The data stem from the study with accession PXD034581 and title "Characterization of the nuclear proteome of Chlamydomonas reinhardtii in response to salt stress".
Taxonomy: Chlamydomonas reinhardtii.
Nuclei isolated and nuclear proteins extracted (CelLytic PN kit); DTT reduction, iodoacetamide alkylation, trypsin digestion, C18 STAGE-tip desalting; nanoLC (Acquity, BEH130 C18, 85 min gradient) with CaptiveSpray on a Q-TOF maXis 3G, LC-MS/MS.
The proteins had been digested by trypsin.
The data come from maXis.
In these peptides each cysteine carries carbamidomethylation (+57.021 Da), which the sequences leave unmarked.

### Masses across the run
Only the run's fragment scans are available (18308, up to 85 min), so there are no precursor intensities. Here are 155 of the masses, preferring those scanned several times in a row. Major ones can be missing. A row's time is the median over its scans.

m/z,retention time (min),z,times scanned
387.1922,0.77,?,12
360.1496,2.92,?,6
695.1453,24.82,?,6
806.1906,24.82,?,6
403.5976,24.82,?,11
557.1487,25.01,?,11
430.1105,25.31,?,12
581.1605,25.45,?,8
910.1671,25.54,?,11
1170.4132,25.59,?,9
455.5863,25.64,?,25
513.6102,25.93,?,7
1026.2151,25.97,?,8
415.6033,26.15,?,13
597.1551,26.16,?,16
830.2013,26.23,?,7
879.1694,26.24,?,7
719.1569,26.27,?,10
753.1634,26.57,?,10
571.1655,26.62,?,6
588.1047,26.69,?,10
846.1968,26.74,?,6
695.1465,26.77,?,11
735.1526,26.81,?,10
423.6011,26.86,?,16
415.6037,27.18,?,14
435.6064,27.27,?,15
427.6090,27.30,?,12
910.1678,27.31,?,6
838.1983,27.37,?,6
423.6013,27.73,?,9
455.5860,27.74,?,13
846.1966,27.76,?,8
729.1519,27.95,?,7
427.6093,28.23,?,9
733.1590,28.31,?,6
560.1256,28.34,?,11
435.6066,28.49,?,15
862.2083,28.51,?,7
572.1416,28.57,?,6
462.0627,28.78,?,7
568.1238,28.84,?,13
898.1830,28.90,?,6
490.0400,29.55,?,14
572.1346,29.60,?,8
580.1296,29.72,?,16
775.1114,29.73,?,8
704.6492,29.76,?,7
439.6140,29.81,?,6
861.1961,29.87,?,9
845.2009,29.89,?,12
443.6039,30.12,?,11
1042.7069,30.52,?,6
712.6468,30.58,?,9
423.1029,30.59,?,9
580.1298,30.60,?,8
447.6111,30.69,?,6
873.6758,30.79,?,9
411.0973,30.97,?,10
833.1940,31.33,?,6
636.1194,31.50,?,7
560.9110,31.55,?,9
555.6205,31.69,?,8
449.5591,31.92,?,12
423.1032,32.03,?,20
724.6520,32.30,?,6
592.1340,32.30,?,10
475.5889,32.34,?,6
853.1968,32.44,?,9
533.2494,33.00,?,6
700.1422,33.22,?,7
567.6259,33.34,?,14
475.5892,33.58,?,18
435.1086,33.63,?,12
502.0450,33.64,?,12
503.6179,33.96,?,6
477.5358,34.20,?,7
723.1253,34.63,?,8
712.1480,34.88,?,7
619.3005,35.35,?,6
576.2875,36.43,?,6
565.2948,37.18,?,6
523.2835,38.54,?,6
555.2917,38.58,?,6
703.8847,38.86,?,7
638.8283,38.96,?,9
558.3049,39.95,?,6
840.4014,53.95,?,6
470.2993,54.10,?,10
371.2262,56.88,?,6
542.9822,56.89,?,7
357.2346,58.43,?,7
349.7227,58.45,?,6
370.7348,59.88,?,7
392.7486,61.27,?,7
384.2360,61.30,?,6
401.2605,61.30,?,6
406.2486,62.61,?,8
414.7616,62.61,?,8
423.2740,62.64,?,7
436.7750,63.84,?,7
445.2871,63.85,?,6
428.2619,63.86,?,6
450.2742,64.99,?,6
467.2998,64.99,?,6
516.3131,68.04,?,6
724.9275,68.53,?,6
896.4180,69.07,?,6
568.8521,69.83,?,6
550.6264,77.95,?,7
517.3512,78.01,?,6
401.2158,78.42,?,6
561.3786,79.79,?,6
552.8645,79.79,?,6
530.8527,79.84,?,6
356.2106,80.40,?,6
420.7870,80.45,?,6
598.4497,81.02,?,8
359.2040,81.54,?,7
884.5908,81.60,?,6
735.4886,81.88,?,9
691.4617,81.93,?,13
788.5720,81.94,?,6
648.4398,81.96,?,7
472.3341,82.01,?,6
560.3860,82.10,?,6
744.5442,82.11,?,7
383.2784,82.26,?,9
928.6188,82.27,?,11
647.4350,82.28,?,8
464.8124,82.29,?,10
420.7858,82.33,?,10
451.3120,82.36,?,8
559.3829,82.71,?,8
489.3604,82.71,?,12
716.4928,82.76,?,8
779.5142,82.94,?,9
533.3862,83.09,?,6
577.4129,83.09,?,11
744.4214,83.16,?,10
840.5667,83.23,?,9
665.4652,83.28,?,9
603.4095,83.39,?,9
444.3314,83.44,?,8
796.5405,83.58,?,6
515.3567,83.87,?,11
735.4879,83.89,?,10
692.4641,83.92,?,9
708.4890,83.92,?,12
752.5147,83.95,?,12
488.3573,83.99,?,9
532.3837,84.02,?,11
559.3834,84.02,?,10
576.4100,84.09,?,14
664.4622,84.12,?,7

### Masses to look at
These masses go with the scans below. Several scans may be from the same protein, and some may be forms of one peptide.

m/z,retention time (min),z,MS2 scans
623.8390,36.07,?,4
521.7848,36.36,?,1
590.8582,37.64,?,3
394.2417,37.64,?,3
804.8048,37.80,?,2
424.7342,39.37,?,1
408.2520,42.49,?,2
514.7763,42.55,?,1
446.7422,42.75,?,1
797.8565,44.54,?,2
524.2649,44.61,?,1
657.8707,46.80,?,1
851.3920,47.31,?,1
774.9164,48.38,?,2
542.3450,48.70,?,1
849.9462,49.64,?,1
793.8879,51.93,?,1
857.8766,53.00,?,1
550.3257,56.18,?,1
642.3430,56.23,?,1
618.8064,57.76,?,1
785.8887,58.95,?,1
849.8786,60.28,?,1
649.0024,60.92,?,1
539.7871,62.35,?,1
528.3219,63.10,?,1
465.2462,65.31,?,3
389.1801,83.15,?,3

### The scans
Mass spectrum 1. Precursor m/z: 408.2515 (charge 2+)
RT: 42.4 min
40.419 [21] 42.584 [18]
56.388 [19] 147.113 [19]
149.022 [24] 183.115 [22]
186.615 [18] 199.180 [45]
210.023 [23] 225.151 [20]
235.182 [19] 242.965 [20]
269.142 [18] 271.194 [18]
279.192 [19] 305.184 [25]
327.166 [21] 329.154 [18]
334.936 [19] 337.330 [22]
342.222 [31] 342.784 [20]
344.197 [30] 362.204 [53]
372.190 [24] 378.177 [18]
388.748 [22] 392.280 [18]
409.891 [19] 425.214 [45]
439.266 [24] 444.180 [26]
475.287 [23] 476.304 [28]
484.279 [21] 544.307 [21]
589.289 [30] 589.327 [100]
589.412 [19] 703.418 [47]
Potential peptides:
- IINLGSAK, 98%
Fragment assignments: 147.113 -> y1 | 305.184 -> y3 | 362.204 -> y4 | 475.287 -> y5 | 589.327 -> y6 | 344.197 -> y4-H2O | 199.180 -> a2 | 372.190 -> int NLGS

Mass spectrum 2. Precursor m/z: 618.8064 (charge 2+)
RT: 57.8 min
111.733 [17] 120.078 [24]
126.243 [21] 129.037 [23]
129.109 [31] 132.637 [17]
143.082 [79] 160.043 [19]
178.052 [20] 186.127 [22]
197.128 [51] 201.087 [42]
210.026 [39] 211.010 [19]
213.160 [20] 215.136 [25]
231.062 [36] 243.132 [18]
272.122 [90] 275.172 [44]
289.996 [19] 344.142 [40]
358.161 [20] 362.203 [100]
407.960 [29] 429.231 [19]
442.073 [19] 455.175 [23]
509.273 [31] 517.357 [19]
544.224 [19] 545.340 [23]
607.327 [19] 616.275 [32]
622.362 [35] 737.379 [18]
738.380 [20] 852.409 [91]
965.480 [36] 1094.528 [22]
Potential peptides:
- AAEIDDIFSAGK, 99%
Fragment assignments: 275.172 -> y3 | 362.203 -> y4 | 509.273 -> y5 | 622.362 -> y6 | 737.379 -> y7 | 852.409 -> y8 | 965.480 -> y9 | 1094.528 -> y10 | 143.082 -> b2 | 272.122 -> b3 | 201.087 -> int AE | 231.062 -> int DD | 243.132 -> int EI | 358.161 -> int EID | 120.078 -> F immonium

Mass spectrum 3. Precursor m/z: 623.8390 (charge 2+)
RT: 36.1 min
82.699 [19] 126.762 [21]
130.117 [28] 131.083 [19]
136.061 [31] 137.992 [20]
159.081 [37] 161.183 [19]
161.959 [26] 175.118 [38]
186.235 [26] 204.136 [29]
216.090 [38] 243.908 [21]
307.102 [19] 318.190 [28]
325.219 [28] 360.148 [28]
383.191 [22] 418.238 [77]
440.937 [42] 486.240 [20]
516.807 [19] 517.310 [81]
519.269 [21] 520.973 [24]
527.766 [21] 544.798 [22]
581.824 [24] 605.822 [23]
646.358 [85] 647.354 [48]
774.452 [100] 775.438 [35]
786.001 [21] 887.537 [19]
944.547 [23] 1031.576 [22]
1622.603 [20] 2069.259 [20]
Potential peptides:
- SAGSGLKEVTAAR, 99%
Fragment assignments: 175.118 -> y1 | 418.238 -> y4 | 517.310 -> y5 | 646.358 -> y6 | 774.452 -> y7 | 887.537 -> y8 | 944.547 -> y9 | 1031.576 -> y10 | 544.798 -> y11 2+ | 360.148 -> b5 | 131.083 -> a2

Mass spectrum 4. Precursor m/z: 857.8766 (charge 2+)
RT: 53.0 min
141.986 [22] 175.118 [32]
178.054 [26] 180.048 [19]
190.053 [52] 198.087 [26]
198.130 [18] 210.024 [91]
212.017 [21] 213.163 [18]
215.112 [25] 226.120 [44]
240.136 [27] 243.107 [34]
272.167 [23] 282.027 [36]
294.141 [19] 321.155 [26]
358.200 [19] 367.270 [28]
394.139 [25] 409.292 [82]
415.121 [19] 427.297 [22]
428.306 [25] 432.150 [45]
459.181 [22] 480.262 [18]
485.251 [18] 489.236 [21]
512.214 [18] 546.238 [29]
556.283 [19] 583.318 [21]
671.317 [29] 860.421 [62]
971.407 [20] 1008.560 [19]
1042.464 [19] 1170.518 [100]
Potential peptides:
- [Acetyl]-M[Oxidation]QNIGAANADDAFYR, 99%
Fragment assignments: 175.118 -> y1 | 485.251 -> y3 | 556.283 -> y4 | 671.317 -> y5 | 971.407 -> y8 | 1042.464 -> y9 | 1170.518 -> y11 | 190.053 -> b1 | 432.150 -> b3 | 321.155 -> y2-NH3 | 415.121 -> b3-NH3

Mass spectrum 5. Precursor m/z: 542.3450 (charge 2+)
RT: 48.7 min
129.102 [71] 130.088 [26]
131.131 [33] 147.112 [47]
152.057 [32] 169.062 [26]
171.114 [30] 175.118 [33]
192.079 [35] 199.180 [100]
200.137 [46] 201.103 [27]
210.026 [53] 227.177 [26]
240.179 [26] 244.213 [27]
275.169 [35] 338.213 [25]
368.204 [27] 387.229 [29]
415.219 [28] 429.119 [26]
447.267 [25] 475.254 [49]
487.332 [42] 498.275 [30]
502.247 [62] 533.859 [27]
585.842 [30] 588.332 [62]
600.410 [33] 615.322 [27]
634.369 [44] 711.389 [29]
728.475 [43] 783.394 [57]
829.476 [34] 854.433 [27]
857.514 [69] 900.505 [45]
Potential peptides:
- LIEQLIAKR, 99%
Fragment assignments: 175.118 -> y1 | 487.332 -> y4 | 600.410 -> y5 | 728.475 -> y6 | 857.514 -> y7 | 227.177 -> b2 | 199.180 -> a2

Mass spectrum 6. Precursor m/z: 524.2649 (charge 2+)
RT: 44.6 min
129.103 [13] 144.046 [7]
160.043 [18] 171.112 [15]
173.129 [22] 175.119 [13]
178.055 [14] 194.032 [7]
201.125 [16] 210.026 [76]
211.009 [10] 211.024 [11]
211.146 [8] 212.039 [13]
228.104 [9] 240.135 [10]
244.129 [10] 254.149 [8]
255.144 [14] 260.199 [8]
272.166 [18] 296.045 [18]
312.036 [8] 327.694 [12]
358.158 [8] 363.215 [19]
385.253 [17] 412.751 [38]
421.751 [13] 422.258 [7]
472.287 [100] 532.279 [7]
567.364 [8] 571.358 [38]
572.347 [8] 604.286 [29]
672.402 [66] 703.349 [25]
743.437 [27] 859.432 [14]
Potential peptides:
- TSGVVGGWER, 90%
Fragment assignments: 175.119 -> y1 | 604.286 -> y5 | 703.349 -> y6 | 859.432 -> y8

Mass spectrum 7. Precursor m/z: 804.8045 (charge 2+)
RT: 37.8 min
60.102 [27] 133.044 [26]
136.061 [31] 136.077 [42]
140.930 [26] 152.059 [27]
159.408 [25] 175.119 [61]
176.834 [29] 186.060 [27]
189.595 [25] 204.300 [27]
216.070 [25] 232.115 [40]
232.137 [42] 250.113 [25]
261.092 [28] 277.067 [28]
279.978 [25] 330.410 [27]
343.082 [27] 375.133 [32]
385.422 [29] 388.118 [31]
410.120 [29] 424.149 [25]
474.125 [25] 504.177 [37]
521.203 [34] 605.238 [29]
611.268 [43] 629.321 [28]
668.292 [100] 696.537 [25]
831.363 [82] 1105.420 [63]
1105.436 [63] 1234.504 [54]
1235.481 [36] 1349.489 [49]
Potential peptides:
- VCDECNYGSYEGR, 99%
Fragment assignments: 175.119 -> y1 | 232.137 -> y2 | 611.268 -> y5 | 668.292 -> y6 | 831.363 -> y7 | 1105.436 -> y9 | 1234.504 -> y10 | 1349.489 -> y11 | 375.133 -> b3 | 504.177 -> b4 | 232.115 -> a2 | 133.044 -> C(cam) immonium | 136.077 -> Y immonium

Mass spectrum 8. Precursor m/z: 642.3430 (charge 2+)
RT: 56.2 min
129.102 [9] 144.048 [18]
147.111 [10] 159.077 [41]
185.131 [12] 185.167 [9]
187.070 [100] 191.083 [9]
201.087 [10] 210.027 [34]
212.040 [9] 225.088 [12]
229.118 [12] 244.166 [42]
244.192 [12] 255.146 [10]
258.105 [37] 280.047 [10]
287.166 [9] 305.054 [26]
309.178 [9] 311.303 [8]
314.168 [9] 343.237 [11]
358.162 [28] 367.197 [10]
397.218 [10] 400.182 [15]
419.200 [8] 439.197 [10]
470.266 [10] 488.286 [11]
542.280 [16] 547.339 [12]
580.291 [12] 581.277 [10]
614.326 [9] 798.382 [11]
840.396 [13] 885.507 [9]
Potential peptides:
- DAAAADLELAVPK, 99%
Fragment assignments: 147.111 -> y1 | 244.166 -> y2 | 343.237 -> y3 | 187.070 -> b2 | 258.105 -> b3 | 400.182 -> b5 | 129.102 -> y1-H2O | 159.077 -> a2 | 314.168 -> int ELA | 358.162 -> int DLE

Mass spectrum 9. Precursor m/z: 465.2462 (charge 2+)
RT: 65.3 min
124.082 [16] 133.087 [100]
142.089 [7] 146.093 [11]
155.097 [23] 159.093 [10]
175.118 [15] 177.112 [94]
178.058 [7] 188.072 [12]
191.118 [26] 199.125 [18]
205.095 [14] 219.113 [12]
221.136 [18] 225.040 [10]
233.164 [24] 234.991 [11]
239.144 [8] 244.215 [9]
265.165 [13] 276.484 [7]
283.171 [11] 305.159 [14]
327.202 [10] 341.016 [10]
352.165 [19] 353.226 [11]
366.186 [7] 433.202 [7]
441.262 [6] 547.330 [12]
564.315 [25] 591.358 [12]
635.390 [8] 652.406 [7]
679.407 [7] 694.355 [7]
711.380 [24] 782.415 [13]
Potential peptides:
- FAFIEFR, 95%
Fragment assignments: 175.118 -> y1 | 564.315 -> y4 | 711.380 -> y5 | 782.415 -> y6 | 219.113 -> b2 | 366.186 -> b3 | 305.159 -> y2-NH3 | 694.355 -> y5-NH3 | 191.118 -> a2

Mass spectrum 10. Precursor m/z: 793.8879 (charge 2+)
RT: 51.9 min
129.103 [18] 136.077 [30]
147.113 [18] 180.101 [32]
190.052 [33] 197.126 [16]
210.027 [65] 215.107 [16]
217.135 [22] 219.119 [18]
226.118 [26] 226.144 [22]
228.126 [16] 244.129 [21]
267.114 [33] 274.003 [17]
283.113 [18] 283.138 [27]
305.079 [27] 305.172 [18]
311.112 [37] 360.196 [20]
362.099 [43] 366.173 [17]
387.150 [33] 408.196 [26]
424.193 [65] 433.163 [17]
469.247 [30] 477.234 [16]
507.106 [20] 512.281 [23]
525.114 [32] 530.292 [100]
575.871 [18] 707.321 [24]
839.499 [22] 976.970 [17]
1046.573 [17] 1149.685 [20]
Potential peptides:
- [Acetyl]-M[Oxidation]DGVDATPLVPGQTK, 90%
Fragment assignments: 147.113 -> y1 | 530.292 -> y5 | 839.499 -> y8 | 190.052 -> b1 | 305.079 -> b2 | 362.099 -> b3 | 129.103 -> y1-H2O | 512.281 -> y5-H2O | 283.138 -> int PGQ | 387.150 -> int DGVD

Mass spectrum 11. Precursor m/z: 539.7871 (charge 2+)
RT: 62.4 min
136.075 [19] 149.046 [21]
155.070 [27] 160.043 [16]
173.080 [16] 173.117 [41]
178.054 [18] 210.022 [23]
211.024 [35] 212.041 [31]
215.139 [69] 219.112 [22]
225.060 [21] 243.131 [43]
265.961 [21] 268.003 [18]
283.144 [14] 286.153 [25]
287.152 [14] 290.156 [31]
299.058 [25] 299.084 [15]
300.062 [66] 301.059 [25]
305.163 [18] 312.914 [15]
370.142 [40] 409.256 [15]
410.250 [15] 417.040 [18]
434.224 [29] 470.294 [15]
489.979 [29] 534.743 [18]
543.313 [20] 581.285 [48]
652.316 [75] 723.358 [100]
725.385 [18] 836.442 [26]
Potential peptides:
- ELLAAFMQR, 99%
Fragment assignments: 434.224 -> y3 | 581.285 -> y4 | 652.316 -> y5 | 723.358 -> y6 | 836.442 -> y7 | 243.131 -> b2 | 286.153 -> y2-NH3 | 215.139 -> a2

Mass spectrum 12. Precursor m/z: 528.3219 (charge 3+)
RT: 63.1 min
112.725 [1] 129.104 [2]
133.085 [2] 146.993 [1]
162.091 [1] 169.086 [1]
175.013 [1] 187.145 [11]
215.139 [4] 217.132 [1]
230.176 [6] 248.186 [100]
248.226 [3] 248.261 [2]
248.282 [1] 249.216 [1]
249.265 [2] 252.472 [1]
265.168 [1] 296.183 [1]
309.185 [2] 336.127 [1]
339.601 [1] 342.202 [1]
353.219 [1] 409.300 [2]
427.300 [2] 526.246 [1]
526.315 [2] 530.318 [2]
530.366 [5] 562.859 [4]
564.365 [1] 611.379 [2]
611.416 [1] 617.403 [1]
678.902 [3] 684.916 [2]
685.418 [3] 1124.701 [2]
Potential peptides:
- TLFPPPTLVAASLKK, 90%
Fragment assignments: 617.403 -> y6 | 1124.701 -> y11 | 562.859 -> y11 2+ | 611.379 -> y12 2+ | 684.916 -> y13 2+ | 215.139 -> b2 | 129.104 -> y1-H2O | 265.168 -> y5-NH3 2+ | 187.145 -> a2 | 685.418 -> y13 2+ isotope

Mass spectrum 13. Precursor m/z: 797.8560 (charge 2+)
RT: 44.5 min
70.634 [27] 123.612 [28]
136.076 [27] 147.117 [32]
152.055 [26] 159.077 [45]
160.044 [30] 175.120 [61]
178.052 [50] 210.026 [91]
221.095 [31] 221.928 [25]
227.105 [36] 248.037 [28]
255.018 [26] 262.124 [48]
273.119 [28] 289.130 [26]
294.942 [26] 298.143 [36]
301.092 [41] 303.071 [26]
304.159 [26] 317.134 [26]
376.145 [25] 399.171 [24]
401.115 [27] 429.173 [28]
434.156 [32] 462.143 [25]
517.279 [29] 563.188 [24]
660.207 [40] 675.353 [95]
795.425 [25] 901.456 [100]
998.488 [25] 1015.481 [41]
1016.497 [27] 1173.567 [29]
Potential peptides:
- FNCGTNPEAVQAMR, 90%
Fragment assignments: 175.120 -> y1 | 675.353 -> y6 | 901.456 -> y8 | 1015.481 -> y9 | 1173.567 -> y11 | 262.124 -> b2 | 289.130 -> y2-NH3 | 998.488 -> y9-NH3 | 462.143 -> b4-NH3 | 563.188 -> b5-NH3 | 273.119 -> int GTN

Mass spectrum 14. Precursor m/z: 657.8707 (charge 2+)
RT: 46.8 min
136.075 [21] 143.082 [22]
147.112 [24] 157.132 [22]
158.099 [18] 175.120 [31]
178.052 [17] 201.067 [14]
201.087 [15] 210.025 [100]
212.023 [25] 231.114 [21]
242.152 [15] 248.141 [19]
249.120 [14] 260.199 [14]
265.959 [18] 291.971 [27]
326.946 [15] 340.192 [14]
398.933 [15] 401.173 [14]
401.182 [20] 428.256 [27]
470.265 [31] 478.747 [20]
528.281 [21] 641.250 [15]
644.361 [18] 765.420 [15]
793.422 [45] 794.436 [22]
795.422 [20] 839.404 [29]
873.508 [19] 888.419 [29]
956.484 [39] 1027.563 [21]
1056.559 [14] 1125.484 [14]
Potential peptides:
- ALERPPEYVLK, 98%
Fragment assignments: 147.112 -> y1 | 260.199 -> y2 | 793.422 -> b7 | 956.484 -> b8 | 478.747 -> b8 2+ | 528.281 -> b9 2+ | 157.132 -> a2 | 136.075 -> Y immonium

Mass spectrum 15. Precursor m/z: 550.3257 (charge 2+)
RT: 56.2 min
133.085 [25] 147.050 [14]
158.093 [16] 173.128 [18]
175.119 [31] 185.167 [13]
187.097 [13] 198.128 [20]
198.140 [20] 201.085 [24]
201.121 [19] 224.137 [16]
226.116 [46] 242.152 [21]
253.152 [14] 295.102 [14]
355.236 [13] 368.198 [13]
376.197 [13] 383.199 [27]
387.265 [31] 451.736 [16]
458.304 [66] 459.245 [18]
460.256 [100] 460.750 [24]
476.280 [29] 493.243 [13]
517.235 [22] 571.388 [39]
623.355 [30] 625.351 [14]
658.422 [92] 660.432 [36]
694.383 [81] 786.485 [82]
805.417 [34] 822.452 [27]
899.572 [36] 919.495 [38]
Potential peptides:
- EALQSLALVR, 99%
Fragment assignments: 175.119 -> y1 | 387.265 -> y3 | 458.304 -> y4 | 571.388 -> y5 | 658.422 -> y6 | 786.485 -> y7 | 899.572 -> y8 | 201.085 -> b2 | 158.093 -> y1-NH3

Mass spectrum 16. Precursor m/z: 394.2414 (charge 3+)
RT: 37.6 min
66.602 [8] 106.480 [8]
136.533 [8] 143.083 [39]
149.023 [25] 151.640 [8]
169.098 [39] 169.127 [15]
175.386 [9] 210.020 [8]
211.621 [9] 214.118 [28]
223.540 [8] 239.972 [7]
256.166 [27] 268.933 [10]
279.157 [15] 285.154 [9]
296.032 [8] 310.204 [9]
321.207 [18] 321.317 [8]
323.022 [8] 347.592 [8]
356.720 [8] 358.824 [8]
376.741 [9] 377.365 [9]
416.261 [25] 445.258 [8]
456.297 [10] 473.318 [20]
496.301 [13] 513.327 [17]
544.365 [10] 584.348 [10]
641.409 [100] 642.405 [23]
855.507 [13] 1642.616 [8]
Potential peptides:
- AAIAAAAPAVARK, 99%
Fragment assignments: 473.318 -> y4 | 544.365 -> y5 | 641.409 -> y6 | 321.207 -> y6 2+ | 356.720 -> y7 2+ | 143.083 -> b2 | 256.166 -> b3 | 456.297 -> y4-NH3 | 214.118 -> int AAA | 285.154 -> int AAAA

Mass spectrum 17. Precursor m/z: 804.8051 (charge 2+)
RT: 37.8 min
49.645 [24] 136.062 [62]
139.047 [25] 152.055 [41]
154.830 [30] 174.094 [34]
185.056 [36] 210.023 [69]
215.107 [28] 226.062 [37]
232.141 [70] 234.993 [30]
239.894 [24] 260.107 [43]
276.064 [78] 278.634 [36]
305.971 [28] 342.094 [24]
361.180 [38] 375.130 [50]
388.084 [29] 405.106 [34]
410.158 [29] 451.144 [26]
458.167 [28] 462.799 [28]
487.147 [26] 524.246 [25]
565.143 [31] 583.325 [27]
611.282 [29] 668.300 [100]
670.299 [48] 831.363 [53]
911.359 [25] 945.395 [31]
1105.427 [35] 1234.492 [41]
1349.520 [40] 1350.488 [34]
Same precursor as scan 7 and at about the same time. Shared peaks include that scan's b3, y2, y5, y6, y7, y9 and y10.
Potential peptides:
- VCDECNYGSYEGR, 99%
Fragment assignments: 232.141 -> y2 | 361.180 -> y3 | 524.246 -> y4 | 611.282 -> y5 | 668.300 -> y6 | 831.363 -> y7 | 945.395 -> y8 | 1105.427 -> y9 | 1234.492 -> y10 | 1349.520 -> y11 | 260.107 -> b2 | 375.130 -> b3 | 405.106 -> int CDE

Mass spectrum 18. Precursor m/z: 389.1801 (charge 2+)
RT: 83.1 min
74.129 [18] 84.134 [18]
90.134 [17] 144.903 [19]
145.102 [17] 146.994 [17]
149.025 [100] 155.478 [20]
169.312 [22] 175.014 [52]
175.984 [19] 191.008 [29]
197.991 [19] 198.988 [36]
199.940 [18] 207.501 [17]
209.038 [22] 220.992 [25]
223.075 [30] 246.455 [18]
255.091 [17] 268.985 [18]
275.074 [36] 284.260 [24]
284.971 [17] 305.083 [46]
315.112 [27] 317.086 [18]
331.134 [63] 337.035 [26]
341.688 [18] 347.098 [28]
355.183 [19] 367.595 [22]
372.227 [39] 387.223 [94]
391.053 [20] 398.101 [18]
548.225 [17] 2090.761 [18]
Potential peptides:
- SSACAGPK, 40%
- other, 60%
Fragment assignments: 372.227 -> y4

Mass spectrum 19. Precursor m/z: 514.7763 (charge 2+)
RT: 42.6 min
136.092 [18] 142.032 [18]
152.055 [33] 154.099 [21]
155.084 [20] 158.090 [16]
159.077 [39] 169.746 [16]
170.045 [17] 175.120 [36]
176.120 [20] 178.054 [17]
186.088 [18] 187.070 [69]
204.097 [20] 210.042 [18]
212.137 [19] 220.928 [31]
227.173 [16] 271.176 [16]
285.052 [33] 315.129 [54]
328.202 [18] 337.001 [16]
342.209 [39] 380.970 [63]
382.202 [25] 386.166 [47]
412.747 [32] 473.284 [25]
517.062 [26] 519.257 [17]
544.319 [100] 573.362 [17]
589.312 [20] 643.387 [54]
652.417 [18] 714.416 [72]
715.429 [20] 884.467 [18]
Potential peptides:
- DAQAVANAIR, 99%
Fragment assignments: 175.120 -> y1 | 473.284 -> y4 | 544.319 -> y5 | 643.387 -> y6 | 714.416 -> y7 | 187.070 -> b2 | 315.129 -> b3 | 386.166 -> b4 | 158.090 -> y1-NH3 | 271.176 -> y2-NH3 | 342.209 -> y3-NH3 | 159.077 -> a2 | 186.088 -> int AN

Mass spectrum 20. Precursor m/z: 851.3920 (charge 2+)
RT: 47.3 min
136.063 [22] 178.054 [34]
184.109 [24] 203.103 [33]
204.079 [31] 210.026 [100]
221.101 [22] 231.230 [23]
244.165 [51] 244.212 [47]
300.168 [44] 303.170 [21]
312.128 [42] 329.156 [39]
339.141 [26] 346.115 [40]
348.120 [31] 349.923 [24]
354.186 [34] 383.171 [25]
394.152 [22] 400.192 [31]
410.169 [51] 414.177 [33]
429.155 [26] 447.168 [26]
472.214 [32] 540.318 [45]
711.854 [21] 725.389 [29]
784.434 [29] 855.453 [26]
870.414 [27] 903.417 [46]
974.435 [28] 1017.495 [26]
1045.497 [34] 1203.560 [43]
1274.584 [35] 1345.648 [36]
Potential peptides:
- GGGGGAAASAAAAAEEEAAGR, 90%
Fragment assignments: 903.417 -> y9 | 974.435 -> y10 | 1045.497 -> y11 | 1203.560 -> y13 | 1274.584 -> y14 | 1345.648 -> y15 | 870.414 -> b13 | 339.141 -> b6-H2O

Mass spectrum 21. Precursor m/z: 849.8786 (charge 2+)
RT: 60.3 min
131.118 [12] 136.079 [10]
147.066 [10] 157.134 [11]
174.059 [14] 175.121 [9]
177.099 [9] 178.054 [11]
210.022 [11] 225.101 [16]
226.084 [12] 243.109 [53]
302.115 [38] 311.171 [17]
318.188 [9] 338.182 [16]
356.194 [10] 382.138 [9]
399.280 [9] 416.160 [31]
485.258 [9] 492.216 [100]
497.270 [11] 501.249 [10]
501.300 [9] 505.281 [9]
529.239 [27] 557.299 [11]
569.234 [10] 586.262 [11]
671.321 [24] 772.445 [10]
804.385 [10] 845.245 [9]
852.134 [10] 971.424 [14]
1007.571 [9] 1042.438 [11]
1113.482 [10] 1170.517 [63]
Relative to scan 4, this peptide measures about 16.00 Da lighter. Recurring here: scan 4's y1, y3, y5, y8 and y11. Moved by the same mass: scan 4's b1 to 174.059, b3 to 416.160.
Potential peptides:
- [Acetyl]-MQNIGAANADDAFYR, 99%
Fragment assignments: 175.121 -> y1 | 338.182 -> y2 | 485.258 -> y3 | 671.321 -> y5 | 971.424 -> y8 | 1113.482 -> y10 | 1170.517 -> y11 | 174.059 -> b1 | 302.115 -> b2 | 416.160 -> b3 | 529.239 -> b4 | 586.262 -> b5 | 569.234 -> b5-NH3 | 501.249 -> a4 | 356.194 -> int QNI

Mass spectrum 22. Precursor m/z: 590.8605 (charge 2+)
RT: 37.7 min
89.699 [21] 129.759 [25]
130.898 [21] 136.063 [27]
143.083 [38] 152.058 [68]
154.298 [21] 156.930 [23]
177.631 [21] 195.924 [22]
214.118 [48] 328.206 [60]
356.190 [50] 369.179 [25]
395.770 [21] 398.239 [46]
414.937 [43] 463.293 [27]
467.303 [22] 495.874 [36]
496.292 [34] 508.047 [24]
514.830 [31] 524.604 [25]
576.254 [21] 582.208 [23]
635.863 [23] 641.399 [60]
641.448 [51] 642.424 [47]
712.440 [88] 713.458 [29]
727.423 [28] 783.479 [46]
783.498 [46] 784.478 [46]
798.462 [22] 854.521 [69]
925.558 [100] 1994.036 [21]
Potential peptides:
- AAIAAAAPAVARK, 99%
Fragment assignments: 641.399 -> y6 | 712.440 -> y7 | 783.479 -> y8 | 854.521 -> y9 | 925.558 -> y10 | 143.083 -> b2 | 398.239 -> b5 | 214.118 -> int AAA | 784.478 -> y8 isotope

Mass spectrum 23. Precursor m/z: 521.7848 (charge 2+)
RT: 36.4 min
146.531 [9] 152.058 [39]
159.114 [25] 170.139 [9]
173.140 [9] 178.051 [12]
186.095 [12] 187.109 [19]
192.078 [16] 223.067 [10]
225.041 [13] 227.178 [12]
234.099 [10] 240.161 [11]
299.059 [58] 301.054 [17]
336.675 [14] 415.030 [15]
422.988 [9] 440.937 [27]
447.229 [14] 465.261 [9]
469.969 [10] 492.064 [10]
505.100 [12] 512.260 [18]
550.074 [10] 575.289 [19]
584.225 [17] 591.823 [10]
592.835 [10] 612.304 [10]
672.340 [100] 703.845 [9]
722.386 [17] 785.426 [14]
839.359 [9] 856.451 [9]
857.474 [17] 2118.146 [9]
Potential peptides:
- SVALPQGSQR, 99%
Fragment assignments: 447.229 -> y4 | 575.289 -> y5 | 672.340 -> y6 | 336.675 -> y6 2+ | 785.426 -> y7 | 856.451 -> y8 | 187.109 -> b2 | 722.386 -> b8-H2O | 159.114 -> a2

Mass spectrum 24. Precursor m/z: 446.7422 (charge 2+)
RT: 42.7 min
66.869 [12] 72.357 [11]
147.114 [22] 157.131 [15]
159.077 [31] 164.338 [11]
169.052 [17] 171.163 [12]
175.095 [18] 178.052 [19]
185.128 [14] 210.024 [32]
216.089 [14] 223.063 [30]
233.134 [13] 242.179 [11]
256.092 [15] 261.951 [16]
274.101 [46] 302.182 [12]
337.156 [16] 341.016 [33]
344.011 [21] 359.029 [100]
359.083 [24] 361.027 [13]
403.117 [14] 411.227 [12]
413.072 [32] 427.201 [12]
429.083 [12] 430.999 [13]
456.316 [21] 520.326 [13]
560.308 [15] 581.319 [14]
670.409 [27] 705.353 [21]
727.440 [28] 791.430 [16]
Potential peptides:
- TGDVM[Oxidation]ILK, 99%
Fragment assignments: 147.114 -> y1 | 520.326 -> y4 | 791.430 -> y7 | 159.077 -> b2 | 274.101 -> b3 | 727.440 -> y7-CH4SO | 256.092 -> b3-H2O

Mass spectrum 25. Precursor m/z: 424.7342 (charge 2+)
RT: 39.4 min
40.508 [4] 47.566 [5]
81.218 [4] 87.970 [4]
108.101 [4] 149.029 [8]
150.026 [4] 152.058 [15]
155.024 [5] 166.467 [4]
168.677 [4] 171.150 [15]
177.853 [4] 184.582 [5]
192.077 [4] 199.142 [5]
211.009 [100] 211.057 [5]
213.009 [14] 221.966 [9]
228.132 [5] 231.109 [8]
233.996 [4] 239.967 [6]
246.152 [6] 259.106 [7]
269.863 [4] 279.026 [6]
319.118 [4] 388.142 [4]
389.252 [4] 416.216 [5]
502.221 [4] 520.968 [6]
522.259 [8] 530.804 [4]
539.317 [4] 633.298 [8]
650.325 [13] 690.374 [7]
Potential peptides:
- VVQFEAR, 50%
- other, 50%
Fragment assignments: 246.152 -> y2 | 522.259 -> y4 | 650.325 -> y5 | 199.142 -> b2 | 633.298 -> y5-NH3 | 171.150 -> a2 | 416.216 -> prec-NH3 2+

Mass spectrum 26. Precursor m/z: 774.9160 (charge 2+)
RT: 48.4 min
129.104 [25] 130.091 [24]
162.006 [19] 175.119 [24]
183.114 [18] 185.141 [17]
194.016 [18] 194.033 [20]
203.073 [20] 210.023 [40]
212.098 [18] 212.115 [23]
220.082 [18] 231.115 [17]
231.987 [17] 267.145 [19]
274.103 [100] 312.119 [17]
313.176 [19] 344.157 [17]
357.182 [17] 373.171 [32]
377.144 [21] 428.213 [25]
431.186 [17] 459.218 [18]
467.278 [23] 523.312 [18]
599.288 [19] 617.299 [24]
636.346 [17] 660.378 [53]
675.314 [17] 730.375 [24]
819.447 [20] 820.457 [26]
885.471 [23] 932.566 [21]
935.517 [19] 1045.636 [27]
Potential peptides:
- TGDVMILKSDQTLK, 90%
Fragment assignments: 819.447 -> y7 | 1045.636 -> y9 | 523.312 -> y9 2+ | 274.103 -> b3 | 373.171 -> b4 | 617.299 -> b6 | 730.375 -> b7 | 129.104 -> y1-H2O | 599.288 -> b6-H2O | 459.218 -> int KSDQ

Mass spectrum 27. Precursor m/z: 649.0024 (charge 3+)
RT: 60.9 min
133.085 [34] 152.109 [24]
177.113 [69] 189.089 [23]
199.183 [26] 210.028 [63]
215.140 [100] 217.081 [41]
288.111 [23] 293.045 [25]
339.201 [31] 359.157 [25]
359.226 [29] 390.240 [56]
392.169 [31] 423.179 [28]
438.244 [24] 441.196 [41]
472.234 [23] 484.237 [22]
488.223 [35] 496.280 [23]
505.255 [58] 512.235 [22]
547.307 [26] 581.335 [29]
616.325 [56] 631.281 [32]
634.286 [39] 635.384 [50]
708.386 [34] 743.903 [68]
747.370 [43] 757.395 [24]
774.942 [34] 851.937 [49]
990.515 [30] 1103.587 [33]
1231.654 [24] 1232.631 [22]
Potential peptides:
- ELTDAAIQLDKLELCGR, 99%
Fragment assignments: 392.169 -> y3 | 505.255 -> y4 | 634.286 -> y5 | 747.370 -> y6 | 438.244 -> y7 2+ | 990.515 -> y8 | 1103.587 -> y9 | 1231.654 -> y10 | 616.325 -> y10 2+ | 708.386 -> y12 2+ | 743.903 -> y13 2+ | 851.937 -> y15 2+ | 488.223 -> y4-NH3 | 441.196 -> b4-H2O | 512.235 -> b5-H2O | 215.140 -> a2 | 189.089 -> int TD-CO | 217.081 -> int TD | 359.157 -> int TDAA

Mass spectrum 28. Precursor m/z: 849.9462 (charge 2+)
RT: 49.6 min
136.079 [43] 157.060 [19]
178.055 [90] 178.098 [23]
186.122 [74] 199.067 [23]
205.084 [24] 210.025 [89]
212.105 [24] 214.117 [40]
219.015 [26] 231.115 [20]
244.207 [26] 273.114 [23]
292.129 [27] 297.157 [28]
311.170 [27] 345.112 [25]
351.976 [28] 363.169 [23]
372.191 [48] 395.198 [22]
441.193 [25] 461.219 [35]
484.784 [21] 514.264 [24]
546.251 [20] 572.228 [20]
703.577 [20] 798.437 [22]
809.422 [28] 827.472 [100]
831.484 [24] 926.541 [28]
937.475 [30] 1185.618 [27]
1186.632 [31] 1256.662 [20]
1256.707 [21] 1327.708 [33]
Potential peptides:
- NVSAAACVVPQALRDK, 90%
Fragment assignments: 827.472 -> y7 | 926.541 -> y8 | 1185.618 -> y10 | 1256.662 -> y11 | 1327.708 -> y12 | 214.117 -> b2 | 372.191 -> b4 | 514.264 -> b6 | 186.122 -> a2 | 297.157 -> int PQA

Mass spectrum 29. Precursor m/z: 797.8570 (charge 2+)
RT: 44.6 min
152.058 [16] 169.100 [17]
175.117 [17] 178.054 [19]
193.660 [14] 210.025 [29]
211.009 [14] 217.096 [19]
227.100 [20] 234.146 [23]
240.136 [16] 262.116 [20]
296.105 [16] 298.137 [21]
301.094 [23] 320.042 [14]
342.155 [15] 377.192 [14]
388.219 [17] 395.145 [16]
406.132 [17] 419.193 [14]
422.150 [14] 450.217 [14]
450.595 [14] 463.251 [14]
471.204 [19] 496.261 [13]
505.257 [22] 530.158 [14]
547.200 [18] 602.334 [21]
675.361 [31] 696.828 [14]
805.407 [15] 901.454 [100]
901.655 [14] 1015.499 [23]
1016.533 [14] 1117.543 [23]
The same precursor as scan 13 and at about the same time. Recurring here: that scan's b2, y1, y6, y8 and y9.
Potential peptides:
- FNCGTNPEAVQAMR, 99%
Fragment assignments: 175.117 -> y1 | 377.192 -> y3 | 505.257 -> y4 | 675.361 -> y6 | 901.454 -> y8 | 1015.499 -> y9 | 262.116 -> b2 | 422.150 -> b3 | 298.137 -> int PEA

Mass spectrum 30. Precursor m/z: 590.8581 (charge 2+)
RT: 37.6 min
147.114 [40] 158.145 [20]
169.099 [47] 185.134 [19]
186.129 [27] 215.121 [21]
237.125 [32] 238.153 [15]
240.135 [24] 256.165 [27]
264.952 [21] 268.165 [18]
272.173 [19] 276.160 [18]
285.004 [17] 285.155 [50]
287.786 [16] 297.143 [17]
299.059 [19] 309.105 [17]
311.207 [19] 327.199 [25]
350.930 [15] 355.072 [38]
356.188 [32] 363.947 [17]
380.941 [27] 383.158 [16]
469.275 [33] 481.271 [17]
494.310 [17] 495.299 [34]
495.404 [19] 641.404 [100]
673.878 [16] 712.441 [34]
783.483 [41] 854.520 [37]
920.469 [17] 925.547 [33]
Same precursor as scan 22 and at about the same time. Shared peaks include that scan's y6, y7, y8, y9 and y10.
Potential peptides:
- AAIAAAAPAVARK, 99%
Fragment assignments: 147.114 -> y1 | 641.404 -> y6 | 712.441 -> y7 | 783.483 -> y8 | 854.520 -> y9 | 925.547 -> y10 | 256.165 -> b3 | 327.199 -> b4 | 469.275 -> b6 | 238.153 -> b3-H2O | 240.135 -> int AAP | 268.165 -> int PAV | 285.155 -> int AAAA | 495.299 -> int PAVAR

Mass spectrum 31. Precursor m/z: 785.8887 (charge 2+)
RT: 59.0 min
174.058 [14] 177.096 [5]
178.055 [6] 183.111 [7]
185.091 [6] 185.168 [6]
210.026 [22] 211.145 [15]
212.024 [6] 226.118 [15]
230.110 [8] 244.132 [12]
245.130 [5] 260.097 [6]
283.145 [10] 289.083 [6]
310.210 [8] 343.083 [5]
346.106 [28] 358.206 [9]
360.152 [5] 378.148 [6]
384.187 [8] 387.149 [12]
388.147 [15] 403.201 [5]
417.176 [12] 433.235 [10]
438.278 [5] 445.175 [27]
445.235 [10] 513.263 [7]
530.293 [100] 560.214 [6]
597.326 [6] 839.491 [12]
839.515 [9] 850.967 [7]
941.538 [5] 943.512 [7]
Against scan 10, the neutral mass is about 16.00 Da lighter. Shared peaks include that scan's y5 and y8. Shifted by that mass: scan 10's b1 to 174.058, b2 to 289.083, b3 to 346.106.
Potential peptides:
- [Acetyl]-MDGVDATPLVPGQTK, 99%
Fragment assignments: 433.235 -> y4 | 530.293 -> y5 | 839.491 -> y8 | 174.058 -> b1 | 289.083 -> b2 | 346.106 -> b3 | 445.175 -> b4 | 358.206 -> y3-H2O | 513.263 -> y5-NH3 | 211.145 -> int PL | 310.210 -> int PLV | 384.187 -> int PGQT | 387.149 -> int DGVD

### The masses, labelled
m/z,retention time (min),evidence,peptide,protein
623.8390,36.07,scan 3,SAGSGLKEVTAAR,Plastid lipid-associated protein/fibrillin conserved domain-containing protein (A0A2K3DJF7)
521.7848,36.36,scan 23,SVALPQGSQR,Uncharacterized protein (A0A2K3CS00)
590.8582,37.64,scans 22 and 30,AAIAAAAPAVARK,Plastid lipid-associated protein/fibrillin conserved domain-containing protein (A0A2K3DJF7)
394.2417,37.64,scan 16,AAIAAAAPAVARK,Plastid lipid-associated protein/fibrillin conserved domain-containing protein (A0A2K3DJF7)
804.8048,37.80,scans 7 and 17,VCDECNYGSYEGR,PHD finger-like domain-containing protein 5A (A8JDZ8)
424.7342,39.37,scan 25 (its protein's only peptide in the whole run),VVQFEAR (only a guess),"Uncharacterized protein (A8ITN4), if the peptide is right (rests on one peptide)"
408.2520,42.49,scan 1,IINLGSAK,PHD finger-like domain-containing protein 5A (A8JDZ8)
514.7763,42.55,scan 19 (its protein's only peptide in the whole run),DAQAVANAIR,GrpE protein homolog (A0A2K3CYR7) (rests on one peptide)
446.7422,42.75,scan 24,TGDVM[Oxidation]ILK,"Elongation factor Tu, chloroplastic (A0A2K3D3E1)"
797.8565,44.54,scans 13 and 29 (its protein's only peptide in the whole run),FNCGTNPEAVQAMR,RNA polymerase Rpb4/RPC9 core domain-containing protein (A0A2K3DII3) (rests on one peptide)
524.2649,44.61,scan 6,TSGVVGGWER,Uncharacterized protein (A0A2K3DZ45)
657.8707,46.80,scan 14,ALERPPEYVLK,EIF5Bbp
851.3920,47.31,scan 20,GGGGGAAASAAAAAEEEAAGR,Splicing factor Cactin (A0A2K3DD08)
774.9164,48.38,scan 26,TGDVMILKSDQTLK,"Elongation factor Tu, chloroplastic (A0A2K3D3E1)"
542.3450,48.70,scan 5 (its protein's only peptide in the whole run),LIEQLIAKR,Uncharacterized protein (A0A2K3E268) (rests on one peptide)
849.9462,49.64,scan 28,NVSAAACVVPQALRDK,Uncharacterized protein (A0A2K3CP38)
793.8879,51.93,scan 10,[Acetyl]-M[Oxidation]DGVDATPLVPGQTK,Ribosome production factor 2 homolog (A8IWU0)
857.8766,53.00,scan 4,[Acetyl]-M[Oxidation]QNIGAANADDAFYR,EIF5Bbp
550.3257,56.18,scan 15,EALQSLALVR,Uncharacterized protein (A0A2K3CP38)
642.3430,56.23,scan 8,DAAAADLELAVPK,Uncharacterized protein (A0A2K3CS00)
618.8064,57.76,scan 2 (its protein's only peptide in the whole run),AAEIDDIFSAGK,DUF1764-domain-containing protein (A8J0C9) (rests on one peptide)
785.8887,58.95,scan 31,[Acetyl]-MDGVDATPLVPGQTK,Ribosome production factor 2 homolog (A8IWU0)
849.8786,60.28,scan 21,[Acetyl]-MQNIGAANADDAFYR,EIF5Bbp
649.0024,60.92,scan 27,ELTDAAIQLDKLELCGR,RRM domain-containing protein (A0A2K3D6A2)
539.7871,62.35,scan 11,ELLAAFMQR,Splicing factor Cactin (A0A2K3DD08)
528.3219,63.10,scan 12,TLFPPPTLVAASLKK,Uncharacterized protein (A0A2K3CP38)
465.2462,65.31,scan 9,FAFIEFR,RRM domain-containing protein (A0A2K3D6A2)
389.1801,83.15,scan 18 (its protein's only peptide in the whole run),SSACAGPK (only a guess),"receptor protein serine/threonine kinase (A0A2K3DLF1), if the peptide is right (rests on one peptide)"

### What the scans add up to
- Scans 1, 7 and 17: 2 peptides of PHD finger-like domain-containing protein 5A (CHLRE_05g234648v5, A8JDZ8). These scans cover residues 45-57 and 88-95 of its 110 residues.
- Scans 3, 16, 22 and 30: 2 peptides of Plastid lipid-associated protein/fibrillin conserved domain-containing protein (CHLRE_07g325736v5, A0A2K3DJF7). These scans cover residues 459-471 and 518-530 of its 530 residues.
- Scans 4, 14 and 21: 2 peptides of eIF5Bbm (EIF5Bbp, D5LAU2). These scans cover residues 1-15 and 45-55 of its 467 residues.
- Scans 8 and 23: 2 peptides of Uncharacterized protein (CHLRE_17g744147v5, A0A2K3CS00). These scans cover residues 80-92 and 442-451 of its 2168 residues.
- Scans 9 and 27: 2 peptides of RRM domain-containing protein (CHLRE_12g549100v5, A0A2K3D6A2). These scans cover residues 177-183 and 186-202 of its 464 residues.
- Scans 11 and 20: 2 peptides of Splicing factor Cactin (CHLRE_09g398650v5, A0A2K3DD08). These scans cover residues 278-298 and 360-368 of its 797 residues.
- Scans 12, 15 and 28: 3 peptides of Uncharacterized protein (CHLRE_17g703750v5, A0A2K3CP38). These scans cover residues 763-772, 1008-1023 and 2803-2817 of its 2847 residues.
- Scans 24 and 26: 2 peptides of Elongation factor Tu, chloroplastic (CHLRE_12g498600v5, A0A2K3D3E1). These scans cover residues 380-393 of its 502 residues.